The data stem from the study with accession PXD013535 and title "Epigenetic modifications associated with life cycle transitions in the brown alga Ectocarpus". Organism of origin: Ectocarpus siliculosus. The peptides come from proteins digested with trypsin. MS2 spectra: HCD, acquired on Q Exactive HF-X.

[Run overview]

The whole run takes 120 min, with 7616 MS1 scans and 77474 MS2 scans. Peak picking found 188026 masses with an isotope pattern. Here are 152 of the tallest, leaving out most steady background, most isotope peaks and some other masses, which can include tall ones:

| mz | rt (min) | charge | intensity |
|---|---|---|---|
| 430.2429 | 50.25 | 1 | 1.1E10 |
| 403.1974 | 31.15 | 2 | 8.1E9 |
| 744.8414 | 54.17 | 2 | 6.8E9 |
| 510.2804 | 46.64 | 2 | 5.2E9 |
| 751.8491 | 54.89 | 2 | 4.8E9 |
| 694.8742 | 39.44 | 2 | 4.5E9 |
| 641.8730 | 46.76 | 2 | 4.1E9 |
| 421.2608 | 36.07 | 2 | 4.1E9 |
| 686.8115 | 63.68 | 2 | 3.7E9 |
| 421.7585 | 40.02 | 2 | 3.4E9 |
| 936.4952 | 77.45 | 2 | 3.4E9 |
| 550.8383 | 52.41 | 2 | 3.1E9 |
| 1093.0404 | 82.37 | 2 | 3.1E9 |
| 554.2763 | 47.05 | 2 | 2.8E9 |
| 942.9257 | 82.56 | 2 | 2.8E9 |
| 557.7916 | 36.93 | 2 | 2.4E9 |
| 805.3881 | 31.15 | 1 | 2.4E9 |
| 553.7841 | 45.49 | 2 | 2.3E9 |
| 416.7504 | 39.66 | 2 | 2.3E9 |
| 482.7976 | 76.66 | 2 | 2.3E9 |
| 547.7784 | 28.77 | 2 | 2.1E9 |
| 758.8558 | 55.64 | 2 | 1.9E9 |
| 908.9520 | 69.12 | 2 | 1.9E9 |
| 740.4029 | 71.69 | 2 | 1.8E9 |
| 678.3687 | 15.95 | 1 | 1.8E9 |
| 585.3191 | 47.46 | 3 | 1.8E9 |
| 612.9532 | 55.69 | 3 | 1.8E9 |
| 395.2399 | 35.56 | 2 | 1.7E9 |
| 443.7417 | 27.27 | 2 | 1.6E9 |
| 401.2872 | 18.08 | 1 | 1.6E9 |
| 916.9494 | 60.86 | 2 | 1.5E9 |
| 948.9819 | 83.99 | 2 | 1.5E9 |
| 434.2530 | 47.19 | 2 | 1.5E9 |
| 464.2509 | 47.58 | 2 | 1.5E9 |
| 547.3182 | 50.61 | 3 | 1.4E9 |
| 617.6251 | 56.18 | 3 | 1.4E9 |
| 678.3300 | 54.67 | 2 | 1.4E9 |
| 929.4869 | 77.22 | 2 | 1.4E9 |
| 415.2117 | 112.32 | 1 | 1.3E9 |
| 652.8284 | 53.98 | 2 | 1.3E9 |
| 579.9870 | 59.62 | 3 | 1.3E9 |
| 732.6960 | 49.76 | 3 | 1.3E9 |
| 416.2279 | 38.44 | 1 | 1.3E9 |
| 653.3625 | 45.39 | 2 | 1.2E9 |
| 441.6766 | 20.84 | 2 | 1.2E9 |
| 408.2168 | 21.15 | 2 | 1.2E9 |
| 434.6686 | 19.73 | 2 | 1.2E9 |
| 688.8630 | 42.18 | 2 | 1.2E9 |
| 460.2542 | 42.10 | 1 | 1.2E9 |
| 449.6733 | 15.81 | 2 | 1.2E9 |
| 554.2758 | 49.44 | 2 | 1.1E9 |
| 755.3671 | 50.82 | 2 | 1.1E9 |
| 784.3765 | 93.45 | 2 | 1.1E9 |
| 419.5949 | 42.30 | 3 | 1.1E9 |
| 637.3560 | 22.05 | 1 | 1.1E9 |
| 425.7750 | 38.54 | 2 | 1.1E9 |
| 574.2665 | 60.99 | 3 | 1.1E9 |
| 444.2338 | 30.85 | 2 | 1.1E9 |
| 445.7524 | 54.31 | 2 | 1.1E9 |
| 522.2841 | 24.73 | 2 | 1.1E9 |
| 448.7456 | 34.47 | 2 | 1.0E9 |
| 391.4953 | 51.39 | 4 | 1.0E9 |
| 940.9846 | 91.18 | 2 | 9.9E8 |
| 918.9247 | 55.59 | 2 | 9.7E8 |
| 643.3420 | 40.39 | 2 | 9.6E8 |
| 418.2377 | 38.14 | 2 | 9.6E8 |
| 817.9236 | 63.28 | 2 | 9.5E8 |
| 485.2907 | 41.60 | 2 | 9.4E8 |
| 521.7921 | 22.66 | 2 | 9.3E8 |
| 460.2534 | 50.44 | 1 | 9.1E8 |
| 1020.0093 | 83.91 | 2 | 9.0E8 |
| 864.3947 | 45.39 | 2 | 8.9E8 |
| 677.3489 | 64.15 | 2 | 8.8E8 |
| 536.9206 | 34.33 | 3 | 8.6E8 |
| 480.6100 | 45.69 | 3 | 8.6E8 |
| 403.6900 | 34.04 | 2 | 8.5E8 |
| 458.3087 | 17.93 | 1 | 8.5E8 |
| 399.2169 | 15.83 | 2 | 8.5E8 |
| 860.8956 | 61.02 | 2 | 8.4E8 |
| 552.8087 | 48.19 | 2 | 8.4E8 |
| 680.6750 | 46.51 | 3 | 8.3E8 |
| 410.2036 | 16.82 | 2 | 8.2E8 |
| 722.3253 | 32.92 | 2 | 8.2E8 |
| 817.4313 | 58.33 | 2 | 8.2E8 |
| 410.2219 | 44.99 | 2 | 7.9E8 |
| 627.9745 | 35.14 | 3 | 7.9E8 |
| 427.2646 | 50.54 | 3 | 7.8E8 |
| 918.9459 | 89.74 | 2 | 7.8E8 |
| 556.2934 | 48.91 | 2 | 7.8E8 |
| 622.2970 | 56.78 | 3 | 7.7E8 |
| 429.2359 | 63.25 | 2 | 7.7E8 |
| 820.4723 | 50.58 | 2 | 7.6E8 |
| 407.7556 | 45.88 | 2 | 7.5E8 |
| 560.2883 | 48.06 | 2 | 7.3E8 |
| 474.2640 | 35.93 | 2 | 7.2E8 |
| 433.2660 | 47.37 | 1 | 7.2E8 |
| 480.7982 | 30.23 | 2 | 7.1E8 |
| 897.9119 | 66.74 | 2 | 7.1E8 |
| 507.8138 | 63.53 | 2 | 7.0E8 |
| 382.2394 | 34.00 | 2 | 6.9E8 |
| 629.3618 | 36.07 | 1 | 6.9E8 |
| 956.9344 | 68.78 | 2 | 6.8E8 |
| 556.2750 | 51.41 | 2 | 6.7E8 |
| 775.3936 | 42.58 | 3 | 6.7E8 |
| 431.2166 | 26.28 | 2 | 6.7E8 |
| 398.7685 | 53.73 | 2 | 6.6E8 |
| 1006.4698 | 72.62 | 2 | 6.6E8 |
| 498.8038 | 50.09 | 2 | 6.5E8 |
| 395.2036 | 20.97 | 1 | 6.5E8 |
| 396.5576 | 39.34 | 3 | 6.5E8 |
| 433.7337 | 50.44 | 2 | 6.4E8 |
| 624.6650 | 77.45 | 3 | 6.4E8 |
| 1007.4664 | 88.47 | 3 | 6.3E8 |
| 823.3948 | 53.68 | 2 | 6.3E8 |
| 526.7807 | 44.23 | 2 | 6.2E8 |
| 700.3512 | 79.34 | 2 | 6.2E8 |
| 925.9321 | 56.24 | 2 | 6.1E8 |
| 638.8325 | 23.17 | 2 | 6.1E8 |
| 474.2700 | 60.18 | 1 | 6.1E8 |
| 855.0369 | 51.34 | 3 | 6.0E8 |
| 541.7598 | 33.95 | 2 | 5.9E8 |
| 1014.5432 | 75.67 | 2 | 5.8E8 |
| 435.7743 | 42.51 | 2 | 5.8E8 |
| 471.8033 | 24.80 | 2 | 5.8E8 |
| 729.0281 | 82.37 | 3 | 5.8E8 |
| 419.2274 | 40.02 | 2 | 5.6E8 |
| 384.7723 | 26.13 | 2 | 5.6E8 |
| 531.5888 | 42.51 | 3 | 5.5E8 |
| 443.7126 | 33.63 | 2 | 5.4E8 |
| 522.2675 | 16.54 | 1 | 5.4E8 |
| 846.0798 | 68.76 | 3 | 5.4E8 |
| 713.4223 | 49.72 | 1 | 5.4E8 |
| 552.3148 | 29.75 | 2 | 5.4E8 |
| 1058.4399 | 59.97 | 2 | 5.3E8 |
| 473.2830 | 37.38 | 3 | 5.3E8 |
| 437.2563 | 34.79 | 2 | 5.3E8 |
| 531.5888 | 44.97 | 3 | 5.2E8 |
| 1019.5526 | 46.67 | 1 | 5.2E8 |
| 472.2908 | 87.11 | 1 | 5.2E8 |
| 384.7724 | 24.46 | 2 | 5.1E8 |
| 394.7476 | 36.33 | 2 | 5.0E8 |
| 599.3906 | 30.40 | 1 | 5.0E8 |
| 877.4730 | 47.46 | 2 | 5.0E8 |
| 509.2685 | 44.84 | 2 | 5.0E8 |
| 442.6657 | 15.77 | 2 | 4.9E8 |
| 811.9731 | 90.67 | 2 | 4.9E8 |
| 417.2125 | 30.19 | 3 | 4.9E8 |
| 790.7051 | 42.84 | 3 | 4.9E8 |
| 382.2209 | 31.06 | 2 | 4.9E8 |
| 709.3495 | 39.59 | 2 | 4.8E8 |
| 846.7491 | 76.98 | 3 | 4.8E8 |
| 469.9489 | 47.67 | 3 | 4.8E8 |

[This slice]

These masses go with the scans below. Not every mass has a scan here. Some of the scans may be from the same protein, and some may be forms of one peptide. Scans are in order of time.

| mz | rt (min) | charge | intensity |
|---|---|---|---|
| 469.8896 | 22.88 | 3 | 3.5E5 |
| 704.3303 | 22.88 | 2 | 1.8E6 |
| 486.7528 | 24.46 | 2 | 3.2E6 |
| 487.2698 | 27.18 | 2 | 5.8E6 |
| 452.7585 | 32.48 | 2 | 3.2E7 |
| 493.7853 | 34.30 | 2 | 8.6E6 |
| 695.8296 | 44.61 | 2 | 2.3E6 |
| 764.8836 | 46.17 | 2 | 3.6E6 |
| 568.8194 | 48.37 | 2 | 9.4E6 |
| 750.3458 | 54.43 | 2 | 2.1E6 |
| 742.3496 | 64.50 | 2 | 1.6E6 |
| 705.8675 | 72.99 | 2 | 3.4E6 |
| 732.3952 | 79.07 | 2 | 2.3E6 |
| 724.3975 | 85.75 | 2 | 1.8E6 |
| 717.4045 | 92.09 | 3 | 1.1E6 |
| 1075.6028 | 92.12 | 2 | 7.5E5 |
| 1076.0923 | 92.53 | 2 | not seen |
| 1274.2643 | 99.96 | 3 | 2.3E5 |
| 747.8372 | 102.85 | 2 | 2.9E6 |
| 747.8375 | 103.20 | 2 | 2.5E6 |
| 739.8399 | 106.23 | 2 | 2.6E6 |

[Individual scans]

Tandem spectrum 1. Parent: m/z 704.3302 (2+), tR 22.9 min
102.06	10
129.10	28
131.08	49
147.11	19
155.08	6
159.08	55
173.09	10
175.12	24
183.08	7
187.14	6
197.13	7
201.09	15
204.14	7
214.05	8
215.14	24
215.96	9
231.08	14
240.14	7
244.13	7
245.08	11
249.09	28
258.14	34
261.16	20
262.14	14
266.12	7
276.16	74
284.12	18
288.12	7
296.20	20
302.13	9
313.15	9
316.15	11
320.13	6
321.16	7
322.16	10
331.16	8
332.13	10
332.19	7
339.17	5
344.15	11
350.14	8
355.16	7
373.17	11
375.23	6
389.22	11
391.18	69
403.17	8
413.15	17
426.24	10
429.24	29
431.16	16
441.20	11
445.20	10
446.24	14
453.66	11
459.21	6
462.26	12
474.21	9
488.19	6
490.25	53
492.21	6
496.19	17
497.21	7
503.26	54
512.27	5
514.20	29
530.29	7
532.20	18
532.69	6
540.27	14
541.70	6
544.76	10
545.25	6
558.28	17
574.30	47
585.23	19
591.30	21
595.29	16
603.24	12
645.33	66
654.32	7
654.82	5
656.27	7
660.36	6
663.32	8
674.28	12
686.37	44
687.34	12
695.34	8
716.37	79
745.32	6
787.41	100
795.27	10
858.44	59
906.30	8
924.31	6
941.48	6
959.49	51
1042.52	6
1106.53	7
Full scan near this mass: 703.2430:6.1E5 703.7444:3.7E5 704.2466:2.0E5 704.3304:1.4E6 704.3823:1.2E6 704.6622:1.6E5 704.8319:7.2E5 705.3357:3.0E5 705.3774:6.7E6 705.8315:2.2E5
Fragment annotation: 147.11 = y1; 204.14 = y2; 261.16 = y3; 332.19 = y4; 389.22 = y5; 446.24 = y6; 503.26 = y7; 574.30 = y8; 645.33 = y9; 716.37 = y10; 787.41 = y11; 858.44 = y12; 959.49 = y13; 1106.53 = y14; 201.09 = b2; 302.13 = b3; 129.10 = y1-H2O; 244.13 = y3-NH3; 941.48 = y13-H2O; 1042.52 = y14-CH4SO; 544.76 = y14-H2O²⁺; 545.25 = y14-NH3²⁺; 595.29 = y15-H2O²⁺; 183.08 = b2-H2O; 284.12 = b3-H2O; 431.16 = b4-H2O; 532.20 = b5-H2O; 603.24 = b6-H2O; 674.28 = b7-H2O; 745.32 = b8-H2O; 102.06 = a1; 173.09 = a2; 231.08 = internal TM[Oxidation]-H2O; 249.09 = internal TM[Oxidation]; 320.13 = internal ATM[Oxidation]; 332.13 = internal TM[Oxidation]T-H2O; 350.14 = internal TM[Oxidation]T
Assignment: EATM[Oxidation]TAAAAAGGGAGGK
Reliability: 99%

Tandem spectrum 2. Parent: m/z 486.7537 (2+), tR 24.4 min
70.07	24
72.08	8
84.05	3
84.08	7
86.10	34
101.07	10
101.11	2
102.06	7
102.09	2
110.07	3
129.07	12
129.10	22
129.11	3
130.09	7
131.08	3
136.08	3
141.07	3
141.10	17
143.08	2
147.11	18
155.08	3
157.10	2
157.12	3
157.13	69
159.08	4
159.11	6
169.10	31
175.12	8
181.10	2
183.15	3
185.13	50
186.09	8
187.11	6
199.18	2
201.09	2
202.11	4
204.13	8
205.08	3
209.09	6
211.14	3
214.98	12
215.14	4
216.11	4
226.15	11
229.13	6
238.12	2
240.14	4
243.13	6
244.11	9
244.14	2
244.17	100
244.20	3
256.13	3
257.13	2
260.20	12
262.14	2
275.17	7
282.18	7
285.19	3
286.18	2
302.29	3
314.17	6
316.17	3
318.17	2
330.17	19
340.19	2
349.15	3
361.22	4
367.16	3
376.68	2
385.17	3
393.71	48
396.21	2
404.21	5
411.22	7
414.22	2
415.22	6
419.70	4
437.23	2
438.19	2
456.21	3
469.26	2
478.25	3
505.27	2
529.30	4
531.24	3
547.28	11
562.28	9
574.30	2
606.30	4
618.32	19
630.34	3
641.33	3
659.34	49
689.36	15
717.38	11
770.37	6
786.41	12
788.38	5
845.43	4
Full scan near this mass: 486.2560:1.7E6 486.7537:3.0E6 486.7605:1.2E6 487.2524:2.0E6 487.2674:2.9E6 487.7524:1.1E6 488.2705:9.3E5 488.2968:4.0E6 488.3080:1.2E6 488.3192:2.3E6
Fragment annotation: 147.11 = y1; 204.13 = y2; 275.17 = y3; 404.21 = y4; 505.27 = y5; 562.28 = y6; 659.34 = y7; 330.17 = y7²⁺; 788.38 = y8; 185.13 = b2; 314.17 = b3; 411.22 = b4; 129.10 = y1-H2O; 130.09 = y1-NH3; 187.11 = y2-NH3; 641.33 = y7-H2O; 770.37 = y8-H2O; 157.13 = a2; 286.18 = a3; 238.12 = internal PGT-H2O; 256.13 = internal PGT; 340.19 = internal LEP; 456.21 = internal PGTEA; 70.07 = imm. P; 84.05 = imm. E-H2O; 84.08 = imm. K-NH3; 86.10 = imm. L/I; 101.11 = imm. K; 102.06 = imm. E
Assignment: ALEPGTEAGK
Reliability: 99%

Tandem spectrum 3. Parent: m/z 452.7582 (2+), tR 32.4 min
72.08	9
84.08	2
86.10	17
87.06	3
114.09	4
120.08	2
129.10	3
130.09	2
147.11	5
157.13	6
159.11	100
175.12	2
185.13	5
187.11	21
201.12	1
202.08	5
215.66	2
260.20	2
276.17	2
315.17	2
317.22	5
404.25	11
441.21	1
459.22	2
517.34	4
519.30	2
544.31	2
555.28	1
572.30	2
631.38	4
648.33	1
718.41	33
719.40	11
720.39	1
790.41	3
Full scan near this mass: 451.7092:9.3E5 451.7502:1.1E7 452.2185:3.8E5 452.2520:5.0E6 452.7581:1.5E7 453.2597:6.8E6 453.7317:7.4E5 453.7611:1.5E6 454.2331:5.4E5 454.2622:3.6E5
Fragment annotation: 147.11 = y1; 260.20 = y2; 317.22 = y3; 404.25 = y4; 517.34 = y5; 631.38 = y6; 718.41 = y7; 187.11 = b2; 129.10 = y1-H2O; 130.09 = y1-NH3; 159.11 = a2; 201.12 = internal IS; 202.08 = internal SN; 315.17 = internal SNI; 72.08 = imm. V; 84.08 = imm. K-NH3; 86.10 = imm. L/I; 87.06 = imm. N
Assignment: SVSNISGLK
Reliability: 99%

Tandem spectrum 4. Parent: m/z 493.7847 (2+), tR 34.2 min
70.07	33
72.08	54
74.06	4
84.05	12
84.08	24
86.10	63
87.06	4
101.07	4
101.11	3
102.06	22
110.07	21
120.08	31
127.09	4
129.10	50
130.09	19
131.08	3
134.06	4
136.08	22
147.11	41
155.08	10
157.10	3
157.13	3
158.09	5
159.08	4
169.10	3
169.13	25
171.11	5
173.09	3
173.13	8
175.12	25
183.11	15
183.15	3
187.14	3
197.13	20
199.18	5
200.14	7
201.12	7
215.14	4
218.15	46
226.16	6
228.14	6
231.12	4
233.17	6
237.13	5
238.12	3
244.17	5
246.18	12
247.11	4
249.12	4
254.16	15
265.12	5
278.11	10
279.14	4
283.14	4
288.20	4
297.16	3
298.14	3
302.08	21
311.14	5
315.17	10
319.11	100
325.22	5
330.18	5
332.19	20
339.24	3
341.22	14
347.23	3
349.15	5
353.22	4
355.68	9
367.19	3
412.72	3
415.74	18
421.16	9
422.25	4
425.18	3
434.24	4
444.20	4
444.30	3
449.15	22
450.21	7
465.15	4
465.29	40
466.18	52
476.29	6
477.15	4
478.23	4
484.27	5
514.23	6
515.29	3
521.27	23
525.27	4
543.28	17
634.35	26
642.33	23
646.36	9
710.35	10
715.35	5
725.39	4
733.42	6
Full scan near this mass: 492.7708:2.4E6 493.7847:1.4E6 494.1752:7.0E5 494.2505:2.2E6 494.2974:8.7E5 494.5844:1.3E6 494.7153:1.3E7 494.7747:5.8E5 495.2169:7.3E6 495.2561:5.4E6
Fragment annotation: 175.12 = y1; 434.24 = y4; 521.27 = y5; 634.35 = y6; 733.42 = y7; 415.74 = y8²⁺; 157.10 = b2; 353.22 = b4; 158.09 = y1-NH3; 129.10 = a2; 226.16 = a3; 325.22 = a4; 70.07 = imm. P; 72.08 = imm. V; 74.06 = imm. T; 86.10 = imm. L/I
Assignment: VGPVISTASR
Reliability: 99%

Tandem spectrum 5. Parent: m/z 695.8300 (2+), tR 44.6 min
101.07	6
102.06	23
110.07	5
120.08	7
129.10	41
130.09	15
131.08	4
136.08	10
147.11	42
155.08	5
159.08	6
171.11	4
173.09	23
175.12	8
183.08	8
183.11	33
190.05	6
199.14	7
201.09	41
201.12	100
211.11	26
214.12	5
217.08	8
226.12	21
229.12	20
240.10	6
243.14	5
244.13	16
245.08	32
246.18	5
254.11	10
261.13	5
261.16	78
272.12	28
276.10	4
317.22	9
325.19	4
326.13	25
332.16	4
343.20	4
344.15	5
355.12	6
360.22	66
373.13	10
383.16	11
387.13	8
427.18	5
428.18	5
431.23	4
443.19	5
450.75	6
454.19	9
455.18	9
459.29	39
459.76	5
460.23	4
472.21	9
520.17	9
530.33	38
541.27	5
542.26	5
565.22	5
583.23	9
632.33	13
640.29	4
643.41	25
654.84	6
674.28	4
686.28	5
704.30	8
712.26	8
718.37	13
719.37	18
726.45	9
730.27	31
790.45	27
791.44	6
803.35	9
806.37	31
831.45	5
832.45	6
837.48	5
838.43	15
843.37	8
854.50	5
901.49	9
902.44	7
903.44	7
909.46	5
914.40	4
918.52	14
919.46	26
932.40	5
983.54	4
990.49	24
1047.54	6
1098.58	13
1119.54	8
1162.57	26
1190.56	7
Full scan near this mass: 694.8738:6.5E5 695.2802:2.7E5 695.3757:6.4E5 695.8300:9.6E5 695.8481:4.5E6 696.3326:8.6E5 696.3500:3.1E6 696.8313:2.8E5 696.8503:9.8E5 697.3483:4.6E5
Fragment annotation: 147.11 = y1; 246.18 = y2; 317.22 = y3; 632.33 = y6; 806.37 = y7; 919.46 = y8; 460.23 = y8²⁺; 990.49 = y9; 1119.54 = y10; 1190.56 = y11; 201.09 = b2; 272.12 = b3; 472.21 = b5; 129.10 = y1-H2O; 130.09 = y1-NH3; 902.44 = y8-NH3; 183.08 = b2-H2O; 254.11 = b3-H2O; 383.16 = b4-H2O; 454.19 = b5-H2O; 102.06 = a1; 173.09 = a2; 244.13 = a3; 903.44 = y8-NH3 isotope
Assignment: EAAEALC[Propionamide]DAEAVK
Reliability: 90%

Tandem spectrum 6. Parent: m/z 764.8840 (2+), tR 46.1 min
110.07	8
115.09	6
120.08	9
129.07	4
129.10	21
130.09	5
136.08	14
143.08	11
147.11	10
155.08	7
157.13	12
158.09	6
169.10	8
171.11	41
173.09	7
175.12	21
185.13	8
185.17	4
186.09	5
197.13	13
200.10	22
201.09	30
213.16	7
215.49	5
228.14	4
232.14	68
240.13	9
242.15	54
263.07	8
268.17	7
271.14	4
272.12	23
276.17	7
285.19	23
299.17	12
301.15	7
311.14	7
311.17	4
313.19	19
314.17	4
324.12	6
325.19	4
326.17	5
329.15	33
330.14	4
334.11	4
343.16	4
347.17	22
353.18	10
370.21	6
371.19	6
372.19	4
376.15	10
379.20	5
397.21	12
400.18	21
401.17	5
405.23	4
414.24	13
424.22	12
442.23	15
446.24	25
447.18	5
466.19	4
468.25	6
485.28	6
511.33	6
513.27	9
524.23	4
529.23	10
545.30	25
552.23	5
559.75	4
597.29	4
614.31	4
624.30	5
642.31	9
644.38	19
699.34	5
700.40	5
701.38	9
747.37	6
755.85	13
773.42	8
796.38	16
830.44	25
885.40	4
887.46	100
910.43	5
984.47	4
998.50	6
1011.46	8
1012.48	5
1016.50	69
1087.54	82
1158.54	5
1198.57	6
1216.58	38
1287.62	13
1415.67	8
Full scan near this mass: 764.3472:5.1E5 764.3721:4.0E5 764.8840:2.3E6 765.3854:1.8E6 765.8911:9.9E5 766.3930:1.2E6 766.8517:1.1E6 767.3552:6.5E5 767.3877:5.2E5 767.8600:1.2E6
Fragment annotation: 175.12 = y1; 232.14 = y2; 347.17 = y3; 446.24 = y4; 545.30 = y5; 644.38 = y6; 773.42 = y7; 830.44 = y8; 887.46 = y9; 1016.50 = y10; 1087.54 = y11; 1216.58 = y12; 1287.62 = y13; 1415.67 = y15; 171.11 = b2; 242.15 = b3; 313.19 = b4; 442.23 = b5; 513.27 = b6; 642.31 = b7; 885.40 = b10; 984.47 = b11; 158.09 = y1-NH3; 330.14 = y3-NH3; 998.50 = y10-H2O; 1198.57 = y12-H2O; 424.22 = b5-H2O; 624.30 = b7-H2O; 285.19 = a4; 414.24 = a5; 614.31 = a7; 115.09 = internal AA-CO; 129.07 = internal GA; 143.08 = internal AA; 173.09 = internal AE-CO; 200.10 = internal GAA; 201.09 = internal AE; 272.12 = internal AAE; 329.15 = internal GAAE; 343.16 = internal AAEA; 371.19 = internal VVDG
Assignment: IGAAEAEGGEVVVDGR
Reliability: 99%

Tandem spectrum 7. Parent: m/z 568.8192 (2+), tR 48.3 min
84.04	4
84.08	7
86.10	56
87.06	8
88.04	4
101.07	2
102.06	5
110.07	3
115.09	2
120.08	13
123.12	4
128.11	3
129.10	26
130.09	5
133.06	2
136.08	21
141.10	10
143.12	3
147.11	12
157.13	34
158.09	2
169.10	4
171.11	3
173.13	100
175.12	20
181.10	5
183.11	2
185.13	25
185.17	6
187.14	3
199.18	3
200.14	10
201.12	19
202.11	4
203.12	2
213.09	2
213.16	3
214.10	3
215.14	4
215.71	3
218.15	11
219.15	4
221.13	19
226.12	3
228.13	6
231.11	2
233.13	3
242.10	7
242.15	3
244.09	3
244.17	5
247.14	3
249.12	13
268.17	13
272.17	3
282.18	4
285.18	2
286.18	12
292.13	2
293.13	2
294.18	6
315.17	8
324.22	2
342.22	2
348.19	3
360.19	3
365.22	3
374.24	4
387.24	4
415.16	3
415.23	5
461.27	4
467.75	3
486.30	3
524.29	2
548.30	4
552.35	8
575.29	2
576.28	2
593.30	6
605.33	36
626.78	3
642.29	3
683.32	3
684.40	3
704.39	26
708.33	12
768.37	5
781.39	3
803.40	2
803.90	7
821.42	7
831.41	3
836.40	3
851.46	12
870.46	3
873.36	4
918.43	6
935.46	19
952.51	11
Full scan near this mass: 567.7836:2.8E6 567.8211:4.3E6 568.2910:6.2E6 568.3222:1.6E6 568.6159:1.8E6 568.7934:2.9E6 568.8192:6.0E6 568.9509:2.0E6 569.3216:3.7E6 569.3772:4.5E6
Fragment annotation: 147.11 = y1; 218.15 = y2; 374.24 = y4; 461.27 = y5; 548.30 = y6; 605.33 = y7; 704.39 = y8; 851.46 = y9; 952.51 = y10; 185.13 = b2; 286.18 = b3; 129.10 = y1-H2O; 130.09 = y1-NH3; 200.14 = y2-H2O; 201.12 = y2-NH3; 524.29 = y11-H2O²⁺; 268.17 = b3-H2O; 415.23 = b4-H2O; 157.13 = a2; 228.13 = internal GVA; 348.19 = internal TFV; 84.08 = imm. K-NH3; 86.10 = imm. L/I; 120.08 = imm. F
Assignment: ALTFVGSSGVAK
Reliability: 99%
Likely interfering peptide: SINLDNNAFK, charge 2, m/z 568.29; its peaks: 294.18 = y2; 315.17 = b3; 365.22 = y3; 593.30 = y5; 708.33 = y6; 821.42 = y7; 935.46 = y8

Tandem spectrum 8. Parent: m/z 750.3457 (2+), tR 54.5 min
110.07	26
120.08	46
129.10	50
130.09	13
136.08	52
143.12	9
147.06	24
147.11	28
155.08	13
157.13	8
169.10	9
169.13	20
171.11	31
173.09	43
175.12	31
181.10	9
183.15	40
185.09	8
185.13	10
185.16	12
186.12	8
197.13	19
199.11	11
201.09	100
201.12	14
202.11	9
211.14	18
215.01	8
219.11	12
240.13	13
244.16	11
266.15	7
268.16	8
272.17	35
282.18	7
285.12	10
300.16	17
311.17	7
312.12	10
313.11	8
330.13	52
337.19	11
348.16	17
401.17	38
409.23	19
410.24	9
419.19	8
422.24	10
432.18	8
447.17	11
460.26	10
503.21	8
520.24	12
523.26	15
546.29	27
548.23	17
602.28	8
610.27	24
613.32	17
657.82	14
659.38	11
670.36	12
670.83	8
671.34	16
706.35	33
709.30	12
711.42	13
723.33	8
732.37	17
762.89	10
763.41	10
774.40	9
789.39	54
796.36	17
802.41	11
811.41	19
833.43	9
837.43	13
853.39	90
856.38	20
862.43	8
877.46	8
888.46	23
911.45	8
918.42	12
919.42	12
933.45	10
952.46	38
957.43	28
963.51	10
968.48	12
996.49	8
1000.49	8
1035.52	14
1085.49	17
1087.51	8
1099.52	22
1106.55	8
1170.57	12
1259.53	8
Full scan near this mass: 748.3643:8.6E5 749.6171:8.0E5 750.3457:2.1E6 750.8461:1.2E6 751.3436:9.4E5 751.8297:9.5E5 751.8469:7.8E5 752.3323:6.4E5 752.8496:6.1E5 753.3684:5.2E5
Fragment annotation: 147.11 = y1; 796.36 = y7; 853.39 = y8; 952.46 = y9; 1099.52 = y10; 1170.57 = y11; 201.09 = b2; 330.13 = b3; 401.17 = b4; 548.23 = b5; 129.10 = y1-H2O; 130.09 = y1-NH3; 201.12 = y2-NH3; 546.29 = y6-CH4SO; 732.37 = y7-CH4SO; 789.39 = y8-CH4SO; 888.46 = y9-CH4SO; 1035.52 = y10-CH4SO; 312.12 = b3-H2O; 173.09 = a2; 520.24 = a5; 348.16 = internal EAF; 120.08 = imm. F
Assignment: AEEAFVGWSGM[Oxidation]TAK
Reliability: 99%

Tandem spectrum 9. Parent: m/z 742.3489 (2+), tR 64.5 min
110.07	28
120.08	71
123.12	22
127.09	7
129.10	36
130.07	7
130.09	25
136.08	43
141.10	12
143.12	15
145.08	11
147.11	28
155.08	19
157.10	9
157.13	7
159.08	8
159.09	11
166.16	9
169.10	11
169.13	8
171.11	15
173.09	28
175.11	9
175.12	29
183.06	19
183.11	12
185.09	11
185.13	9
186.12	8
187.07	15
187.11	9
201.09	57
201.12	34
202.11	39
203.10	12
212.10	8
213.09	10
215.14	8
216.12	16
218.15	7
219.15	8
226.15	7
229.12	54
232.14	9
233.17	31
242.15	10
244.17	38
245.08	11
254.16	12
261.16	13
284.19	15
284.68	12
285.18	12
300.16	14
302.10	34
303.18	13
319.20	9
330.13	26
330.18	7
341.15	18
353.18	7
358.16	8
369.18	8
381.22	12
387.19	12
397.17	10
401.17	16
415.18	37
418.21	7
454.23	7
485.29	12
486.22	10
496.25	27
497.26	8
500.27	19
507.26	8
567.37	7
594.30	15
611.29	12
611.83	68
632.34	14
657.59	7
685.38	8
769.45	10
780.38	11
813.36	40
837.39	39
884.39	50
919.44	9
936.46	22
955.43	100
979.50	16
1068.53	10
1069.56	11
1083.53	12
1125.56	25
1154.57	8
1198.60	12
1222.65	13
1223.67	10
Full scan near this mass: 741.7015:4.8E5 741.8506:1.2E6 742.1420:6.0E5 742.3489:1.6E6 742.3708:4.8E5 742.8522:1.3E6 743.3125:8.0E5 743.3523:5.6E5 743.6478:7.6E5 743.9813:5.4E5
Relative to scan 8, this peptide measures about 15.99 Da lighter. Recurring here: that scan's b2, b3, b4 and y1. Moved by the same mass: scan 8's y7 to 780.38, y8 to 837.39, y9 to 936.46, y10 to 1083.53, y11 to 1154.57.
Fragment annotation: 147.11 = y1; 218.15 = y2; 319.20 = y3; 507.26 = y5; 594.30 = y6; 780.38 = y7; 837.39 = y8; 936.46 = y9; 1083.53 = y10; 1154.57 = y11; 201.09 = b2; 330.13 = b3; 401.17 = b4; 129.10 = y1-H2O; 130.09 = y1-NH3; 201.12 = y2-NH3; 919.44 = y9-NH3; 173.09 = a2; 120.08 = imm. F; 159.09 = imm. W
Assignment: AEEAFVGWSGMTAK
Reliability: 99%

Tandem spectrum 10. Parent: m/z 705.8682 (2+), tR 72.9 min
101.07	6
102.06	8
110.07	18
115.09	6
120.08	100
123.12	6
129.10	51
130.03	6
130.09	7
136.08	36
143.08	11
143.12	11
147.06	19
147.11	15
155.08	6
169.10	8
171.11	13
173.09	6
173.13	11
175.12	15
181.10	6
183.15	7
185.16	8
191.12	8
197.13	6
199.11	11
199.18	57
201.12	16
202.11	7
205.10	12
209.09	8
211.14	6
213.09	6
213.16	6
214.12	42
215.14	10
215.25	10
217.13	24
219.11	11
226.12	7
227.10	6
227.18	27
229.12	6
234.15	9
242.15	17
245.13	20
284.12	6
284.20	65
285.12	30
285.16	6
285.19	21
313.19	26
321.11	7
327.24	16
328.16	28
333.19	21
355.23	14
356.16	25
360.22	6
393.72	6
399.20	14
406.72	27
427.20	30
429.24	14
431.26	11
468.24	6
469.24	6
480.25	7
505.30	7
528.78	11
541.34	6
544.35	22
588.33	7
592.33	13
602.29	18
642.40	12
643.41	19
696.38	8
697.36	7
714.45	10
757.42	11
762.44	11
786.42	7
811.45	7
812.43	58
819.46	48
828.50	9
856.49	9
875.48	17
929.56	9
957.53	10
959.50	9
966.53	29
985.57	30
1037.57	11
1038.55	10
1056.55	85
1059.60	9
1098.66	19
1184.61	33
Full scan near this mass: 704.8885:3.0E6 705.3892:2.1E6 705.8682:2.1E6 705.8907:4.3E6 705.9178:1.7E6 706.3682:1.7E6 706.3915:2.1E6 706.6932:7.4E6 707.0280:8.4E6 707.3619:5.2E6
Fragment annotation: 147.11 = y1; 234.15 = y2; 505.30 = y5; 592.33 = y6; 762.44 = y8; 819.46 = y9; 966.53 = y10; 1037.57 = y11; 227.10 = b2; 129.10 = y1-H2O; 130.09 = y1-NH3; 209.09 = b2-H2O; 356.16 = b3-H2O; 427.20 = b4-H2O; 102.06 = a1; 199.11 = a2; 697.36 = precursor-NH3²⁺; 120.08 = imm. F
Assignment: EPFAFGGLSGTLSK
Reliability: 99%
Likely interfering peptide: RALAAGYTALAVTVDTPVLGR, charge 3, m/z 705.74; its peaks: 175.12 = y1; 541.34 = y5; 642.40 = y6; 757.42 = y7; 856.49 = y8; 875.48 = b9; 957.53 = y9; 1059.60 = b11

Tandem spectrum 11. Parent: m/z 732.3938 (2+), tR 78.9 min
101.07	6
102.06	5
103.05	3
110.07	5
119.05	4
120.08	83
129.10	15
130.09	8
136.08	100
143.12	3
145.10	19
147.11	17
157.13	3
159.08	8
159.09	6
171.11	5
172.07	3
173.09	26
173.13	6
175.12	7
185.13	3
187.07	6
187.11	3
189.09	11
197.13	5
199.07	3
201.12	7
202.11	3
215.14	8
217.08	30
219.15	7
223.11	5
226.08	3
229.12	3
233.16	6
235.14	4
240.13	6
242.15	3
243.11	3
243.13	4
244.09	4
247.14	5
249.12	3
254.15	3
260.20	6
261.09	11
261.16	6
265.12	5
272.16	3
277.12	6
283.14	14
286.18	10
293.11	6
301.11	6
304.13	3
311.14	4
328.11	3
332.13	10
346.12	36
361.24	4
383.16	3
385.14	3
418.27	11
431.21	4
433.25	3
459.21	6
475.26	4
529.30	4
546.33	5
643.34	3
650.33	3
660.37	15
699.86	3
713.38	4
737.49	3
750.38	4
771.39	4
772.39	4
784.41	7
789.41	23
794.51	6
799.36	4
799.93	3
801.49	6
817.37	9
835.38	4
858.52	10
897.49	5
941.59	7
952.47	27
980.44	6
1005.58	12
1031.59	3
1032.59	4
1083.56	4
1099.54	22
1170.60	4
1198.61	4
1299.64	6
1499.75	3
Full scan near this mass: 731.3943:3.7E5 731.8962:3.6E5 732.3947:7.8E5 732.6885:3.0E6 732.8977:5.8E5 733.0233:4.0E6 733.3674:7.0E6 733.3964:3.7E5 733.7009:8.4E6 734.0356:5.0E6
Fragment annotation: 147.11 = y1; 801.49 = y7; 1005.58 = y9; 217.08 = b2; 346.12 = b3; 459.21 = b4; 129.10 = y1-H2O; 130.09 = y1-NH3; 475.26 = y4-NH3; 737.49 = y7-CH4SO; 794.51 = y8-CH4SO; 941.59 = y9-CH4SO; 199.07 = b2-H2O; 328.11 = b3-H2O; 189.09 = a2; 254.15 = internal GPV; 102.06 = imm. E; 120.08 = imm. F
Assignment: SEEIFGPVLM[Oxidation]VVK
Reliability: 99%
Likely interfering peptide: DAIGNEVTVESWLATHGVGSR, charge 3, m/z 733.37; its peaks: 175.12 = y1; 187.07 = b2; 784.41 = y8; 897.49 = y9; 1170.60 = y11; 1299.64 = y12; 1499.75 = y14

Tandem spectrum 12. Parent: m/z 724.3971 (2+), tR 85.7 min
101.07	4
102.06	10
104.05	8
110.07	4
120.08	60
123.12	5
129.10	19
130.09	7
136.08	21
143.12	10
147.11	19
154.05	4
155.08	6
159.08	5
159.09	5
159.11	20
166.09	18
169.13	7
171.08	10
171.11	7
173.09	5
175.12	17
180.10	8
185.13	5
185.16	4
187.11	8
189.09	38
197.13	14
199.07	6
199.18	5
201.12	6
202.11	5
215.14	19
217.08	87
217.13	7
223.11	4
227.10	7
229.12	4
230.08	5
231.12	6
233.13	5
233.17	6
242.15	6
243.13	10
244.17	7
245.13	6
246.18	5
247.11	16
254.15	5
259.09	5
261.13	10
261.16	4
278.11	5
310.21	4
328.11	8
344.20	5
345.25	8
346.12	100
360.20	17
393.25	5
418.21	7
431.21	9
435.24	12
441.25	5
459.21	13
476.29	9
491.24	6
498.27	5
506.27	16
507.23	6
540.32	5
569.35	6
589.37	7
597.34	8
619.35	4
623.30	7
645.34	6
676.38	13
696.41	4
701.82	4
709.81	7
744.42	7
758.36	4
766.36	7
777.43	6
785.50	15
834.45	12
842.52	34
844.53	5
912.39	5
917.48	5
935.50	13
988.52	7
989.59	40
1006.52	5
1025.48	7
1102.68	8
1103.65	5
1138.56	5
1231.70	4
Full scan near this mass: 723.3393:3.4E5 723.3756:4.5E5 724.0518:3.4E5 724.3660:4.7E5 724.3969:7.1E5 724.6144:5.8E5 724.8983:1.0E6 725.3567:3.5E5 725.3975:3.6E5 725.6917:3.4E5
Compared with scan 11, the neutral mass is about 15.99 Da lighter. Recurring here: that scan's b2, b3, b4 and y1. Moved by the same mass: scan 11's y7 to 785.50, y9 to 989.59.
Fragment annotation: 147.11 = y1; 246.18 = y2; 345.25 = y3; 476.29 = y4; 589.37 = y5; 785.50 = y7; 393.25 = y7²⁺; 842.52 = y8; 989.59 = y9; 1102.68 = y10; 1231.70 = y11; 217.08 = b2; 346.12 = b3; 459.21 = b4; 129.10 = y1-H2O; 130.09 = y1-NH3; 199.07 = b2-H2O; 328.11 = b3-H2O; 189.09 = a2; 431.21 = a4; 155.08 = internal GP; 169.13 = internal PV-CO; 197.13 = internal PV; 215.14 = internal EI-CO; 231.12 = internal MV; 233.17 = internal IF-CO; 243.13 = internal EI; 245.13 = internal LM; 254.15 = internal GPV; 259.09 = internal EE; 261.16 = internal IF; 310.21 = internal PVL; 344.20 = internal VLM; 441.25 = internal PVLM; 540.32 = internal PVLMV; 102.06 = imm. E; 104.05 = imm. M; 120.08 = imm. F
Assignment: SEEIFGPVLMVVK
Reliability: 99%
Likely interfering peptide: VM[Oxidation]LMPEDKPETDLIM[Oxidation]IATGTGIAPYR, charge 4, m/z 724.37; its peaks: 175.12 = y1; 247.11 = b2; 360.20 = b3; 435.24 = y3; 491.24 = b4; 506.27 = y4; 619.35 = y5; 676.38 = y6; 777.43 = y7; 834.45 = y8; 935.50 = y9

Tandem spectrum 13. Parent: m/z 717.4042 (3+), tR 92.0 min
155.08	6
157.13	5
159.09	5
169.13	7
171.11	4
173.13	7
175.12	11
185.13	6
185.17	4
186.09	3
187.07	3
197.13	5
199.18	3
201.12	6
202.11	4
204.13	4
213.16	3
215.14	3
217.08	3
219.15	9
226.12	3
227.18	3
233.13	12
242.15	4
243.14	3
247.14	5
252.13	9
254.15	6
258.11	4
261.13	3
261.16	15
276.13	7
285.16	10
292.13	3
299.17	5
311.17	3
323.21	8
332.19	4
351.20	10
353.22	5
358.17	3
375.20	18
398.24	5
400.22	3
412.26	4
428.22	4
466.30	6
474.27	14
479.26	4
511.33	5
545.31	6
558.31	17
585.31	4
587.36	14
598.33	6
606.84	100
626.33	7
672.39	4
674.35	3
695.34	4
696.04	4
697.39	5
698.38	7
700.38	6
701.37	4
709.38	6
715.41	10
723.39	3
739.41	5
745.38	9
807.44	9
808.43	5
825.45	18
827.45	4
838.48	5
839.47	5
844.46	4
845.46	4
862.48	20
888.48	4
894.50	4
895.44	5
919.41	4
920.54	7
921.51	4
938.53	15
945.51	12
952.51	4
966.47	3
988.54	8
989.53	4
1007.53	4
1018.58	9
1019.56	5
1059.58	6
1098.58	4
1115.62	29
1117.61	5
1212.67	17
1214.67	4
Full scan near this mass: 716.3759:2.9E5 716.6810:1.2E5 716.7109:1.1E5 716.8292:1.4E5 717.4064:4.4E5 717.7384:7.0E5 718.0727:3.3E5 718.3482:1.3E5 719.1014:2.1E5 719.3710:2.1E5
Fragment annotation: 204.13 = y2; 261.16 = y3; 375.20 = y4; 474.27 = y5; 587.36 = y6; 715.41 = y7; 862.48 = y8; 1018.58 = y10; 1115.62 = y11; 558.31 = y11²⁺; 1212.67 = y12; 606.84 = y12²⁺; 285.16 = b3; 398.24 = b4; 511.33 = b5; 697.39 = b7; 825.45 = b9; 938.53 = b10; 358.17 = y4-NH3; 698.38 = y7-NH3; 845.46 = y8-NH3; 1098.58 = y11-NH3; 598.33 = y12-NH3²⁺; 988.54 = y20-H2O²⁺; 807.44 = b9-H2O; 808.43 = b9-NH3; 920.54 = b10-H2O; 921.51 = b10-NH3; 155.08 = internal PG; 171.11 = internal LG; 185.17 = internal IV-CO; 186.09 = internal GQ; 187.07 = internal GE; 199.18 = internal LL-CO; 213.16 = internal IV; 219.15 = internal VF-CO; 227.18 = internal LL; 242.15 = internal QL; 247.14 = internal VF; 252.13 = internal PPG; 254.15 = internal PGV; 258.11 = internal GEA; 276.13 = internal FQ; 299.17 = internal GQL; 351.20 = internal PPGV; 412.26 = internal GQLL; 626.33 = internal PPGVFQ
Assignment: VGQLLGEAGLPPGVFQIVNGGK
Reliability: 99%

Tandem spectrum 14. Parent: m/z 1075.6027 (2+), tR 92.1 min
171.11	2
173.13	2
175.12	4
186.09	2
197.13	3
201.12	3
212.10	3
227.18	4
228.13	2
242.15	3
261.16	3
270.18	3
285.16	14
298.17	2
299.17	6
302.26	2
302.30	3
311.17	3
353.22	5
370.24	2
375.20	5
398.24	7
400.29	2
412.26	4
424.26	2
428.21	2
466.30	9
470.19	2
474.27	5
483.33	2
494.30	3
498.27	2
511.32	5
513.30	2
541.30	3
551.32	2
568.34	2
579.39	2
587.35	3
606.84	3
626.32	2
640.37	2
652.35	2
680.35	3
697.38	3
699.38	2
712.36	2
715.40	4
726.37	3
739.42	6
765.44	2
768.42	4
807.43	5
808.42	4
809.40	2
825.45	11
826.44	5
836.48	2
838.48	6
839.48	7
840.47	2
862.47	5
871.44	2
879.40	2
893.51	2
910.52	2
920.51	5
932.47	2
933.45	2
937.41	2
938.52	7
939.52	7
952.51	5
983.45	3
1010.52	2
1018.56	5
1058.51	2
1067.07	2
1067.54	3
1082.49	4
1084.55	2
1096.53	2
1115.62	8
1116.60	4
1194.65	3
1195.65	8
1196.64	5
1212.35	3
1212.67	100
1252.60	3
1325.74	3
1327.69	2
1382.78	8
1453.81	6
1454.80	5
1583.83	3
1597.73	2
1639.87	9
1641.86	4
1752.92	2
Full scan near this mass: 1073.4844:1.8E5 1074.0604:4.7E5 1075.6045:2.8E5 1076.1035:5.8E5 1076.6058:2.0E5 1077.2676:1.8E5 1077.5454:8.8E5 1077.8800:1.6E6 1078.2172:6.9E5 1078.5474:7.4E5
Same neutral mass as scan 13, in a different charge state and at about the same time. Shared peaks include scan 13's y4, y5, y6, y7, y8, y11, y12 and y12²⁺.
Fragment annotation: 261.16 = y3; 375.20 = y4; 474.27 = y5; 587.35 = y6; 715.40 = y7; 862.47 = y8; 1018.56 = y10; 1115.62 = y11; 1212.67 = y12; 606.84 = y12²⁺; 1325.74 = y13; 1382.78 = y14; 1453.81 = y15; 1639.87 = y17; 285.16 = b3; 398.24 = b4; 511.32 = b5; 568.34 = b6; 697.38 = b7; 768.42 = b8; 825.45 = b9; 938.52 = b10; 1195.65 = y12-NH3; 494.30 = b5-NH3; 551.32 = b6-NH3; 680.35 = b7-NH3; 807.43 = b9-H2O; 808.42 = b9-NH3; 920.51 = b10-H2O; 370.24 = a4; 483.33 = a5; 1067.07 = precursor-NH3²⁺; 171.11 = internal LG; 186.09 = internal GQ; 227.18 = internal LL; 242.15 = internal QL; 299.17 = internal GQL; 412.26 = internal GQLL; 498.27 = internal PPGVF; 939.52 = b10 isotope
Assignment: VGQLLGEAGLPPGVFQIVNGGK
Reliability: 99%

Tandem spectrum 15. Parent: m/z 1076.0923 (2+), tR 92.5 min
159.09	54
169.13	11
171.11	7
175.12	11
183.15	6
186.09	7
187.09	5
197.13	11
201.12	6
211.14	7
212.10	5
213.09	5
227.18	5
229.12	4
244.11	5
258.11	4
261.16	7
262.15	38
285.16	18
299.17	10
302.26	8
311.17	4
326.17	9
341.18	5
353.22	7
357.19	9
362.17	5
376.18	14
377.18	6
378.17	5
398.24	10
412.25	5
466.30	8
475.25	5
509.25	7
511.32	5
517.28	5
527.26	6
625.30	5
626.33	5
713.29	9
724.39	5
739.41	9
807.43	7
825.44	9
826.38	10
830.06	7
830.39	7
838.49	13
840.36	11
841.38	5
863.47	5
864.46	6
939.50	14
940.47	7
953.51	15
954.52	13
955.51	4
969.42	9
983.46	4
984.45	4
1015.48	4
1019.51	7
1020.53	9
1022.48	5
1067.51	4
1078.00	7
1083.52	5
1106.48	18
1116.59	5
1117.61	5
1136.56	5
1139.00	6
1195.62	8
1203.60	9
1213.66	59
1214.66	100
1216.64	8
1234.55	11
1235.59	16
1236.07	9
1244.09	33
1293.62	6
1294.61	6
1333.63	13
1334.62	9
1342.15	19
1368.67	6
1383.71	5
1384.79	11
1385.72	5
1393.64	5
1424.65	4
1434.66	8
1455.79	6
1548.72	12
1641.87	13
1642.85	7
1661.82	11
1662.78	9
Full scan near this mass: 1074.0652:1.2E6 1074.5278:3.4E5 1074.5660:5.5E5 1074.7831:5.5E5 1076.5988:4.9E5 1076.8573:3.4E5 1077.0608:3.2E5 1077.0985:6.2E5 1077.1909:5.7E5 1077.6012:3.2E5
Relative to scan 14, this peptide measures about 0.98 Da heavier. Shared peaks include that scan's b3, b4, b5, b9 and y3. Shifted by that mass: scan 14's y4 to 376.18, y5 to 475.25, y11 to 1116.59, y12 to 1213.66.
Fragment annotation: 261.16 = y3; 376.18 = y4; 475.25 = y5; 863.47 = y8; 1116.59 = y11; 1213.66 = y12; 285.16 = b3; 398.24 = b4; 511.32 = b5; 825.44 = b9; 807.43 = b9-H2O
Assignment: VGQLLGEAGLPPGVFQIVN[Deamidated]GGK
Reliability: 75%

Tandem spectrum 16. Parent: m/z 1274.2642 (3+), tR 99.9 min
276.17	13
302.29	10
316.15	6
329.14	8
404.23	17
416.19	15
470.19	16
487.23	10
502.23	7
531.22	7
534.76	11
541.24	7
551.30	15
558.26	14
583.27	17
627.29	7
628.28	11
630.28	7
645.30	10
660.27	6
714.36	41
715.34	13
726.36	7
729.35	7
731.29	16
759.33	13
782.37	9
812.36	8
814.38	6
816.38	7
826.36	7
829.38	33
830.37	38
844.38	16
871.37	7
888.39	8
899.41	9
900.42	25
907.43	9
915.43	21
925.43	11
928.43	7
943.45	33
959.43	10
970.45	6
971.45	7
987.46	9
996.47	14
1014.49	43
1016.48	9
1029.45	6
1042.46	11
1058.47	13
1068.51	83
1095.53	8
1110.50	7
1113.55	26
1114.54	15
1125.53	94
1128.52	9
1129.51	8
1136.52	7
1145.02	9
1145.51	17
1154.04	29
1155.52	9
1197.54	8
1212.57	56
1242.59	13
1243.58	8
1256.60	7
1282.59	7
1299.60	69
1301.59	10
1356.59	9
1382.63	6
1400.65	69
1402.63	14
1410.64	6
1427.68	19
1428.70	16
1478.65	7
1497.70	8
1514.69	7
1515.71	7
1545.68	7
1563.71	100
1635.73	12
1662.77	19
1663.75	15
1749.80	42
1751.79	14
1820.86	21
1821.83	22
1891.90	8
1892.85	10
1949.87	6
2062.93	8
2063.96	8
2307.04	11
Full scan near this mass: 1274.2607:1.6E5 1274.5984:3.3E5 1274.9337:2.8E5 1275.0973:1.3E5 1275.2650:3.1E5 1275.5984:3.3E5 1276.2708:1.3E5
Fragment annotation: 276.17 = y2; 404.23 = y3; 551.30 = y4; 714.36 = y5; 829.38 = y6; 900.42 = y7; 971.45 = y8; 1068.51 = y9; 534.76 = y9²⁺; 1125.53 = y10; 1212.57 = y11; 1299.60 = y12; 1400.65 = y13; 1563.71 = y14; 782.37 = y14²⁺; 1662.77 = y15; 1749.80 = y16; 1820.86 = y17; 1891.90 = y18; 2062.93 = y20; 2307.04 = y22; 1154.04 = y22²⁺; 1197.54 = y23²⁺; 316.15 = b3; 502.23 = b4; 630.28 = b5; 759.33 = b6; 830.37 = b7; 943.45 = b8; 1014.49 = b9; 1113.55 = b10; 1242.59 = b11; 1427.68 = b13; 1514.69 = b14; 1282.59 = y12-NH3; 1382.63 = y13-H2O; 1545.68 = y14-H2O; 1145.02 = y22-H2O²⁺; 1145.51 = y22-NH3²⁺; 812.36 = b7-H2O; 925.43 = b8-H2O; 996.47 = b9-H2O; 1095.53 = b10-H2O; 1410.64 = b13-NH3; 1497.70 = b14-NH3; 329.14 = internal QEA; 416.19 = internal TWQ; 487.23 = internal PFGNA; 531.22 = internal DTWQ; 558.26 = internal PFGNAA
Assignment: VDTWQEALAVENASPFGNAASVYTSSGPAADYFQTR
Reliability: 99%

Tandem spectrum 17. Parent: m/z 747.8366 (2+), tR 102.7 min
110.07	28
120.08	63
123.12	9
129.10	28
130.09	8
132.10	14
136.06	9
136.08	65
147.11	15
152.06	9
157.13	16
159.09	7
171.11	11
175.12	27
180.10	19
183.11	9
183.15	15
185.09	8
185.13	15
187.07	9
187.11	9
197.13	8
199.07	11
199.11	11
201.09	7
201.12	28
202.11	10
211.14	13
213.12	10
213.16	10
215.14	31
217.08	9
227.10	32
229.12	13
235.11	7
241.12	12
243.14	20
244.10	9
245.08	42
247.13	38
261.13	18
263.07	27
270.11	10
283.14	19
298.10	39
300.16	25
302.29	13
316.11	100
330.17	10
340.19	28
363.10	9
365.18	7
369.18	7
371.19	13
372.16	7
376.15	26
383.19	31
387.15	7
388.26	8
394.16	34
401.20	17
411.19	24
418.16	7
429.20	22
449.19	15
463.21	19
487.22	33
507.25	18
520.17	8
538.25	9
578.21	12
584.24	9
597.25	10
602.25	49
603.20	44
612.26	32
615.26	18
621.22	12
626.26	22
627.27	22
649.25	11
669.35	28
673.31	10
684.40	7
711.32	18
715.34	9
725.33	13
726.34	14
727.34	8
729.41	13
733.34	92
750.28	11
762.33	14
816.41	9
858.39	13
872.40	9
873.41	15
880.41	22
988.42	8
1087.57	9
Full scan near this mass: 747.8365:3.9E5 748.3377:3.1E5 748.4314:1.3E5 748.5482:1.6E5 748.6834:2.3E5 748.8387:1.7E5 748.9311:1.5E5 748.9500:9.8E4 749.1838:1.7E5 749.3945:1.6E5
Fragment annotation: 132.10 = y1; 247.13 = y2; 394.16 = y3; 507.25 = y4; 733.34 = y6; 880.41 = y7; 245.08 = b2; 316.11 = b3; 429.20 = b4; 615.26 = b6; 762.33 = b7; 988.42 = b9; 229.12 = y2-H2O; 330.17 = y3-CH4SO; 376.15 = y3-H2O; 669.35 = y6-CH4SO; 715.34 = y6-H2O; 816.41 = y7-CH4SO; 298.10 = b3-H2O; 411.19 = b4-H2O; 597.25 = b6-H2O; 217.08 = a2; 401.20 = a4; 300.16 = internal DAI; 340.19 = internal PEL; 371.19 = internal DAIA; 487.22 = internal PELM[Oxidation]; 602.25 = internal PELM[Oxidation]D; 120.08 = imm. F
Assignment: EDAIADFPELM[Oxidation]DL
Reliability: 99%

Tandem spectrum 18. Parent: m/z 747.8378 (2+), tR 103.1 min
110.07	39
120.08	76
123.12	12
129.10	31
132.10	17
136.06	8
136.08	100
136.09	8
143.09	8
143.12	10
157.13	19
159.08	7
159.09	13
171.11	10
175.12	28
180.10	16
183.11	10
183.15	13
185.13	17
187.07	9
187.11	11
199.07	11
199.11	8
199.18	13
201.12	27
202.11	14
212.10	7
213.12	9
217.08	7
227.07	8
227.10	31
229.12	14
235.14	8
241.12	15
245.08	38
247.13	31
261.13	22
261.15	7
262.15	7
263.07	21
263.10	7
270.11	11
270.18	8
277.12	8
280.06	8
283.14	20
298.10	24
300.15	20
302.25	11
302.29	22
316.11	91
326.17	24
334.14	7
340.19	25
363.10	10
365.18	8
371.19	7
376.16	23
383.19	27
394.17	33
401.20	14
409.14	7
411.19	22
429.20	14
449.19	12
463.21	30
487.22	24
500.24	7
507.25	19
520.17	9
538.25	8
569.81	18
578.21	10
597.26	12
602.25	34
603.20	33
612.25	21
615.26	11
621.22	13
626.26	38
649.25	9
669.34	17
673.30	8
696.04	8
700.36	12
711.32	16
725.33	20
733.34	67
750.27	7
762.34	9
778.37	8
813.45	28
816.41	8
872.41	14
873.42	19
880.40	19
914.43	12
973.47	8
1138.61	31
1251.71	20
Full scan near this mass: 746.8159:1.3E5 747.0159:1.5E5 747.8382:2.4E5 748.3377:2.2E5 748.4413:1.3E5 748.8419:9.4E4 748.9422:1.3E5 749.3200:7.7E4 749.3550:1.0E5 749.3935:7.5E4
Same precursor as scan 17 and at about the same time. The peaks in common include that scan's b6, b7, y1, y2, y3, y4, y6 and y7.
Fragment annotation: 132.10 = y1; 247.13 = y2; 394.17 = y3; 507.25 = y4; 733.34 = y6; 880.40 = y7; 245.08 = b2; 316.11 = b3; 429.20 = b4; 500.24 = b5; 615.26 = b6; 762.34 = b7; 229.12 = y2-H2O; 376.16 = y3-H2O; 669.34 = y6-CH4SO; 816.41 = y7-CH4SO; 227.07 = b2-H2O; 298.10 = b3-H2O; 411.19 = b4-H2O; 597.26 = b6-H2O; 217.08 = a2; 401.20 = a4; 300.15 = internal DAI; 334.14 = internal ADF; 340.19 = internal PEL; 371.19 = internal DAIA; 487.22 = internal PELM[Oxidation]; 602.25 = internal PELM[Oxidation]D; 120.08 = imm. F
Assignment: EDAIADFPELM[Oxidation]DL
Reliability: 99%

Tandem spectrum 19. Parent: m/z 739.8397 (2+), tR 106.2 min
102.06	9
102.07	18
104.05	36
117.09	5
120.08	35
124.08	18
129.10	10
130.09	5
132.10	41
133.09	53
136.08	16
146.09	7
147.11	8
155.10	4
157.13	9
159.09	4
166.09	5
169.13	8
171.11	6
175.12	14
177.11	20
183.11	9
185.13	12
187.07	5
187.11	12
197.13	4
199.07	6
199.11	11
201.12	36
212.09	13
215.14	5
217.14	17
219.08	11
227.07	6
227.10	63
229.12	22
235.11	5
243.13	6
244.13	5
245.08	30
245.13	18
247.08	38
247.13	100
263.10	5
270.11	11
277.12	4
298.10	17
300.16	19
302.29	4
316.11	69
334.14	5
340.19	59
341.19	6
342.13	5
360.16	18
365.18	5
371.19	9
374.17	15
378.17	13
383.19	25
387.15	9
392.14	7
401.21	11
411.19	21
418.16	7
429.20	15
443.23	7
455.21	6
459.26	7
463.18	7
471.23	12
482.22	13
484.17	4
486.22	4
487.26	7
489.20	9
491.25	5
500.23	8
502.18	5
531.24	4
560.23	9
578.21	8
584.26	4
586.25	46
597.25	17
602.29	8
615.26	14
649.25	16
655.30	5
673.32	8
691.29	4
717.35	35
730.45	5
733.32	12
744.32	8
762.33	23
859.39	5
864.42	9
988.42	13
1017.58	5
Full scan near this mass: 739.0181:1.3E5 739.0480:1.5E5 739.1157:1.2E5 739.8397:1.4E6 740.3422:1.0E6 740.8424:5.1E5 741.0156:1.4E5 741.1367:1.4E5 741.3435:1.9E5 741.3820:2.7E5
Compared with scan 17, the neutral mass is about 15.99 Da lighter. The peaks in common include scan 17's b2, b3, b4, b6, b7, b9, y1 and y2. Shifted by that mass: that scan's y3 to 378.17, y4 to 491.25, y6 to 717.35, y7 to 864.42.
Fragment annotation: 132.10 = y1; 247.13 = y2; 378.17 = y3; 491.25 = y4; 717.35 = y6; 864.42 = y7; 245.08 = b2; 316.11 = b3; 429.20 = b4; 500.23 = b5; 615.26 = b6; 762.33 = b7; 859.39 = b8; 988.42 = b9; 229.12 = y2-H2O; 360.16 = y3-H2O; 602.29 = y5-H2O; 227.07 = b2-H2O; 298.10 = b3-H2O; 411.19 = b4-H2O; 482.22 = b5-H2O; 597.25 = b6-H2O; 744.32 = b7-H2O; 102.06 = a1; 300.16 = internal DAI; 334.14 = internal ADF; 340.19 = internal PEL; 371.19 = internal DAIA; 374.17 = internal FPE; 487.26 = internal FPEL; 489.20 = internal DFPE; 586.25 = internal PELMD; 104.05 = imm. M; 120.08 = imm. F
Assignment: EDAIADFPELMDL
Reliability: 99%

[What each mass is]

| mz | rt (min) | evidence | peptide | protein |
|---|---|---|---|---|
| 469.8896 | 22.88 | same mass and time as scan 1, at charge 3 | EATM[Oxidation]TAAAAAGGGAGGK | methylmalonate-semialdehyde dehydrogenase (CoA acylating) (D7FX05) |
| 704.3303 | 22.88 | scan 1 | EATM[Oxidation]TAAAAAGGGAGGK | methylmalonate-semialdehyde dehydrogenase (CoA acylating) (D7FX05) |
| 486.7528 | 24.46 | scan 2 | ALEPGTEAGK | methylmalonate-semialdehyde dehydrogenase (CoA acylating) (D7FX05) |
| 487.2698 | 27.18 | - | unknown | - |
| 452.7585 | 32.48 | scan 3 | SVSNISGLK | Uncharacterized protein (D8LDM2) |
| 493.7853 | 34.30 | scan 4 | VGPVISTASR | methylmalonate-semialdehyde dehydrogenase (CoA acylating) (D7FX05) |
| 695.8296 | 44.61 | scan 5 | EAAEALC[Propionamide]DAEAVK | methylmalonate-semialdehyde dehydrogenase (CoA acylating) (D7FX05) |
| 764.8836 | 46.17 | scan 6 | IGAAEAEGGEVVVDGR | methylmalonate-semialdehyde dehydrogenase (CoA acylating) (D7FX05) |
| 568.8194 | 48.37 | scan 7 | ALTFVGSSGVAK | methylmalonate-semialdehyde dehydrogenase (CoA acylating) (D7FX05) |
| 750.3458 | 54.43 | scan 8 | AEEAFVGWSGM[Oxidation]TAK | methylmalonate-semialdehyde dehydrogenase (CoA acylating) (D7FX05) |
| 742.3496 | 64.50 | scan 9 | AEEAFVGWSGMTAK | methylmalonate-semialdehyde dehydrogenase (CoA acylating) (D7FX05) |
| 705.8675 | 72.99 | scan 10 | EPFAFGGLSGTLSK | methylmalonate-semialdehyde dehydrogenase (CoA acylating) (D7FX05) |
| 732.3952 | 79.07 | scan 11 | SEEIFGPVLM[Oxidation]VVK | methylmalonate-semialdehyde dehydrogenase (CoA acylating) (D7FX05) |
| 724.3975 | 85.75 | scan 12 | SEEIFGPVLMVVK | methylmalonate-semialdehyde dehydrogenase (CoA acylating) (D7FX05) |
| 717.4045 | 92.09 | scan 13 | VGQLLGEAGLPPGVFQIVNGGK | methylmalonate-semialdehyde dehydrogenase (CoA acylating) (D7FX05) |
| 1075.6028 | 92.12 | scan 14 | VGQLLGEAGLPPGVFQIVNGGK | methylmalonate-semialdehyde dehydrogenase (CoA acylating) (D7FX05) |
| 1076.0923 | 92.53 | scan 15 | VGQLLGEAGLPPGVFQIVN[Deamidated]GGK (uncertain) | methylmalonate-semialdehyde dehydrogenase (CoA acylating) (D7FX05), if the peptide is right |
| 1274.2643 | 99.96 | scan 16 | VDTWQEALAVENASPFGNAASVYTSSGPAADYFQTR | methylmalonate-semialdehyde dehydrogenase (CoA acylating) (D7FX05) |
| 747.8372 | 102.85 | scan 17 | EDAIADFPELM[Oxidation]DL | Uncharacterized protein (D8LDM2) |
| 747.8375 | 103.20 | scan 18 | EDAIADFPELM[Oxidation]DL | Uncharacterized protein (D8LDM2) |
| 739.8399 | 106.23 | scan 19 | EDAIADFPELMDL | Uncharacterized protein (D8LDM2) |

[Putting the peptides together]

- Scans 1, 2, 4, 5, 6, 7, 8, 9, 10, 11, 12, 13, 14 and 16: 11 peptides of methylmalonate-semialdehyde dehydrogenase (CoA acylating) (Esi_0032_0021, D7FX05). These scans cover residues 67-80, 201-247, 322-341, 348-363, 392-440, 457-470 and 500-516 of its 526 residues. Scan 15 may belong here too.
- Scans 3, 17, 18 and 19: 2 peptides of Uncharacterized protein (Esi_0012_0182, D8LDM2). These scans cover residues 353-361 and 398-410 of its 410 residues.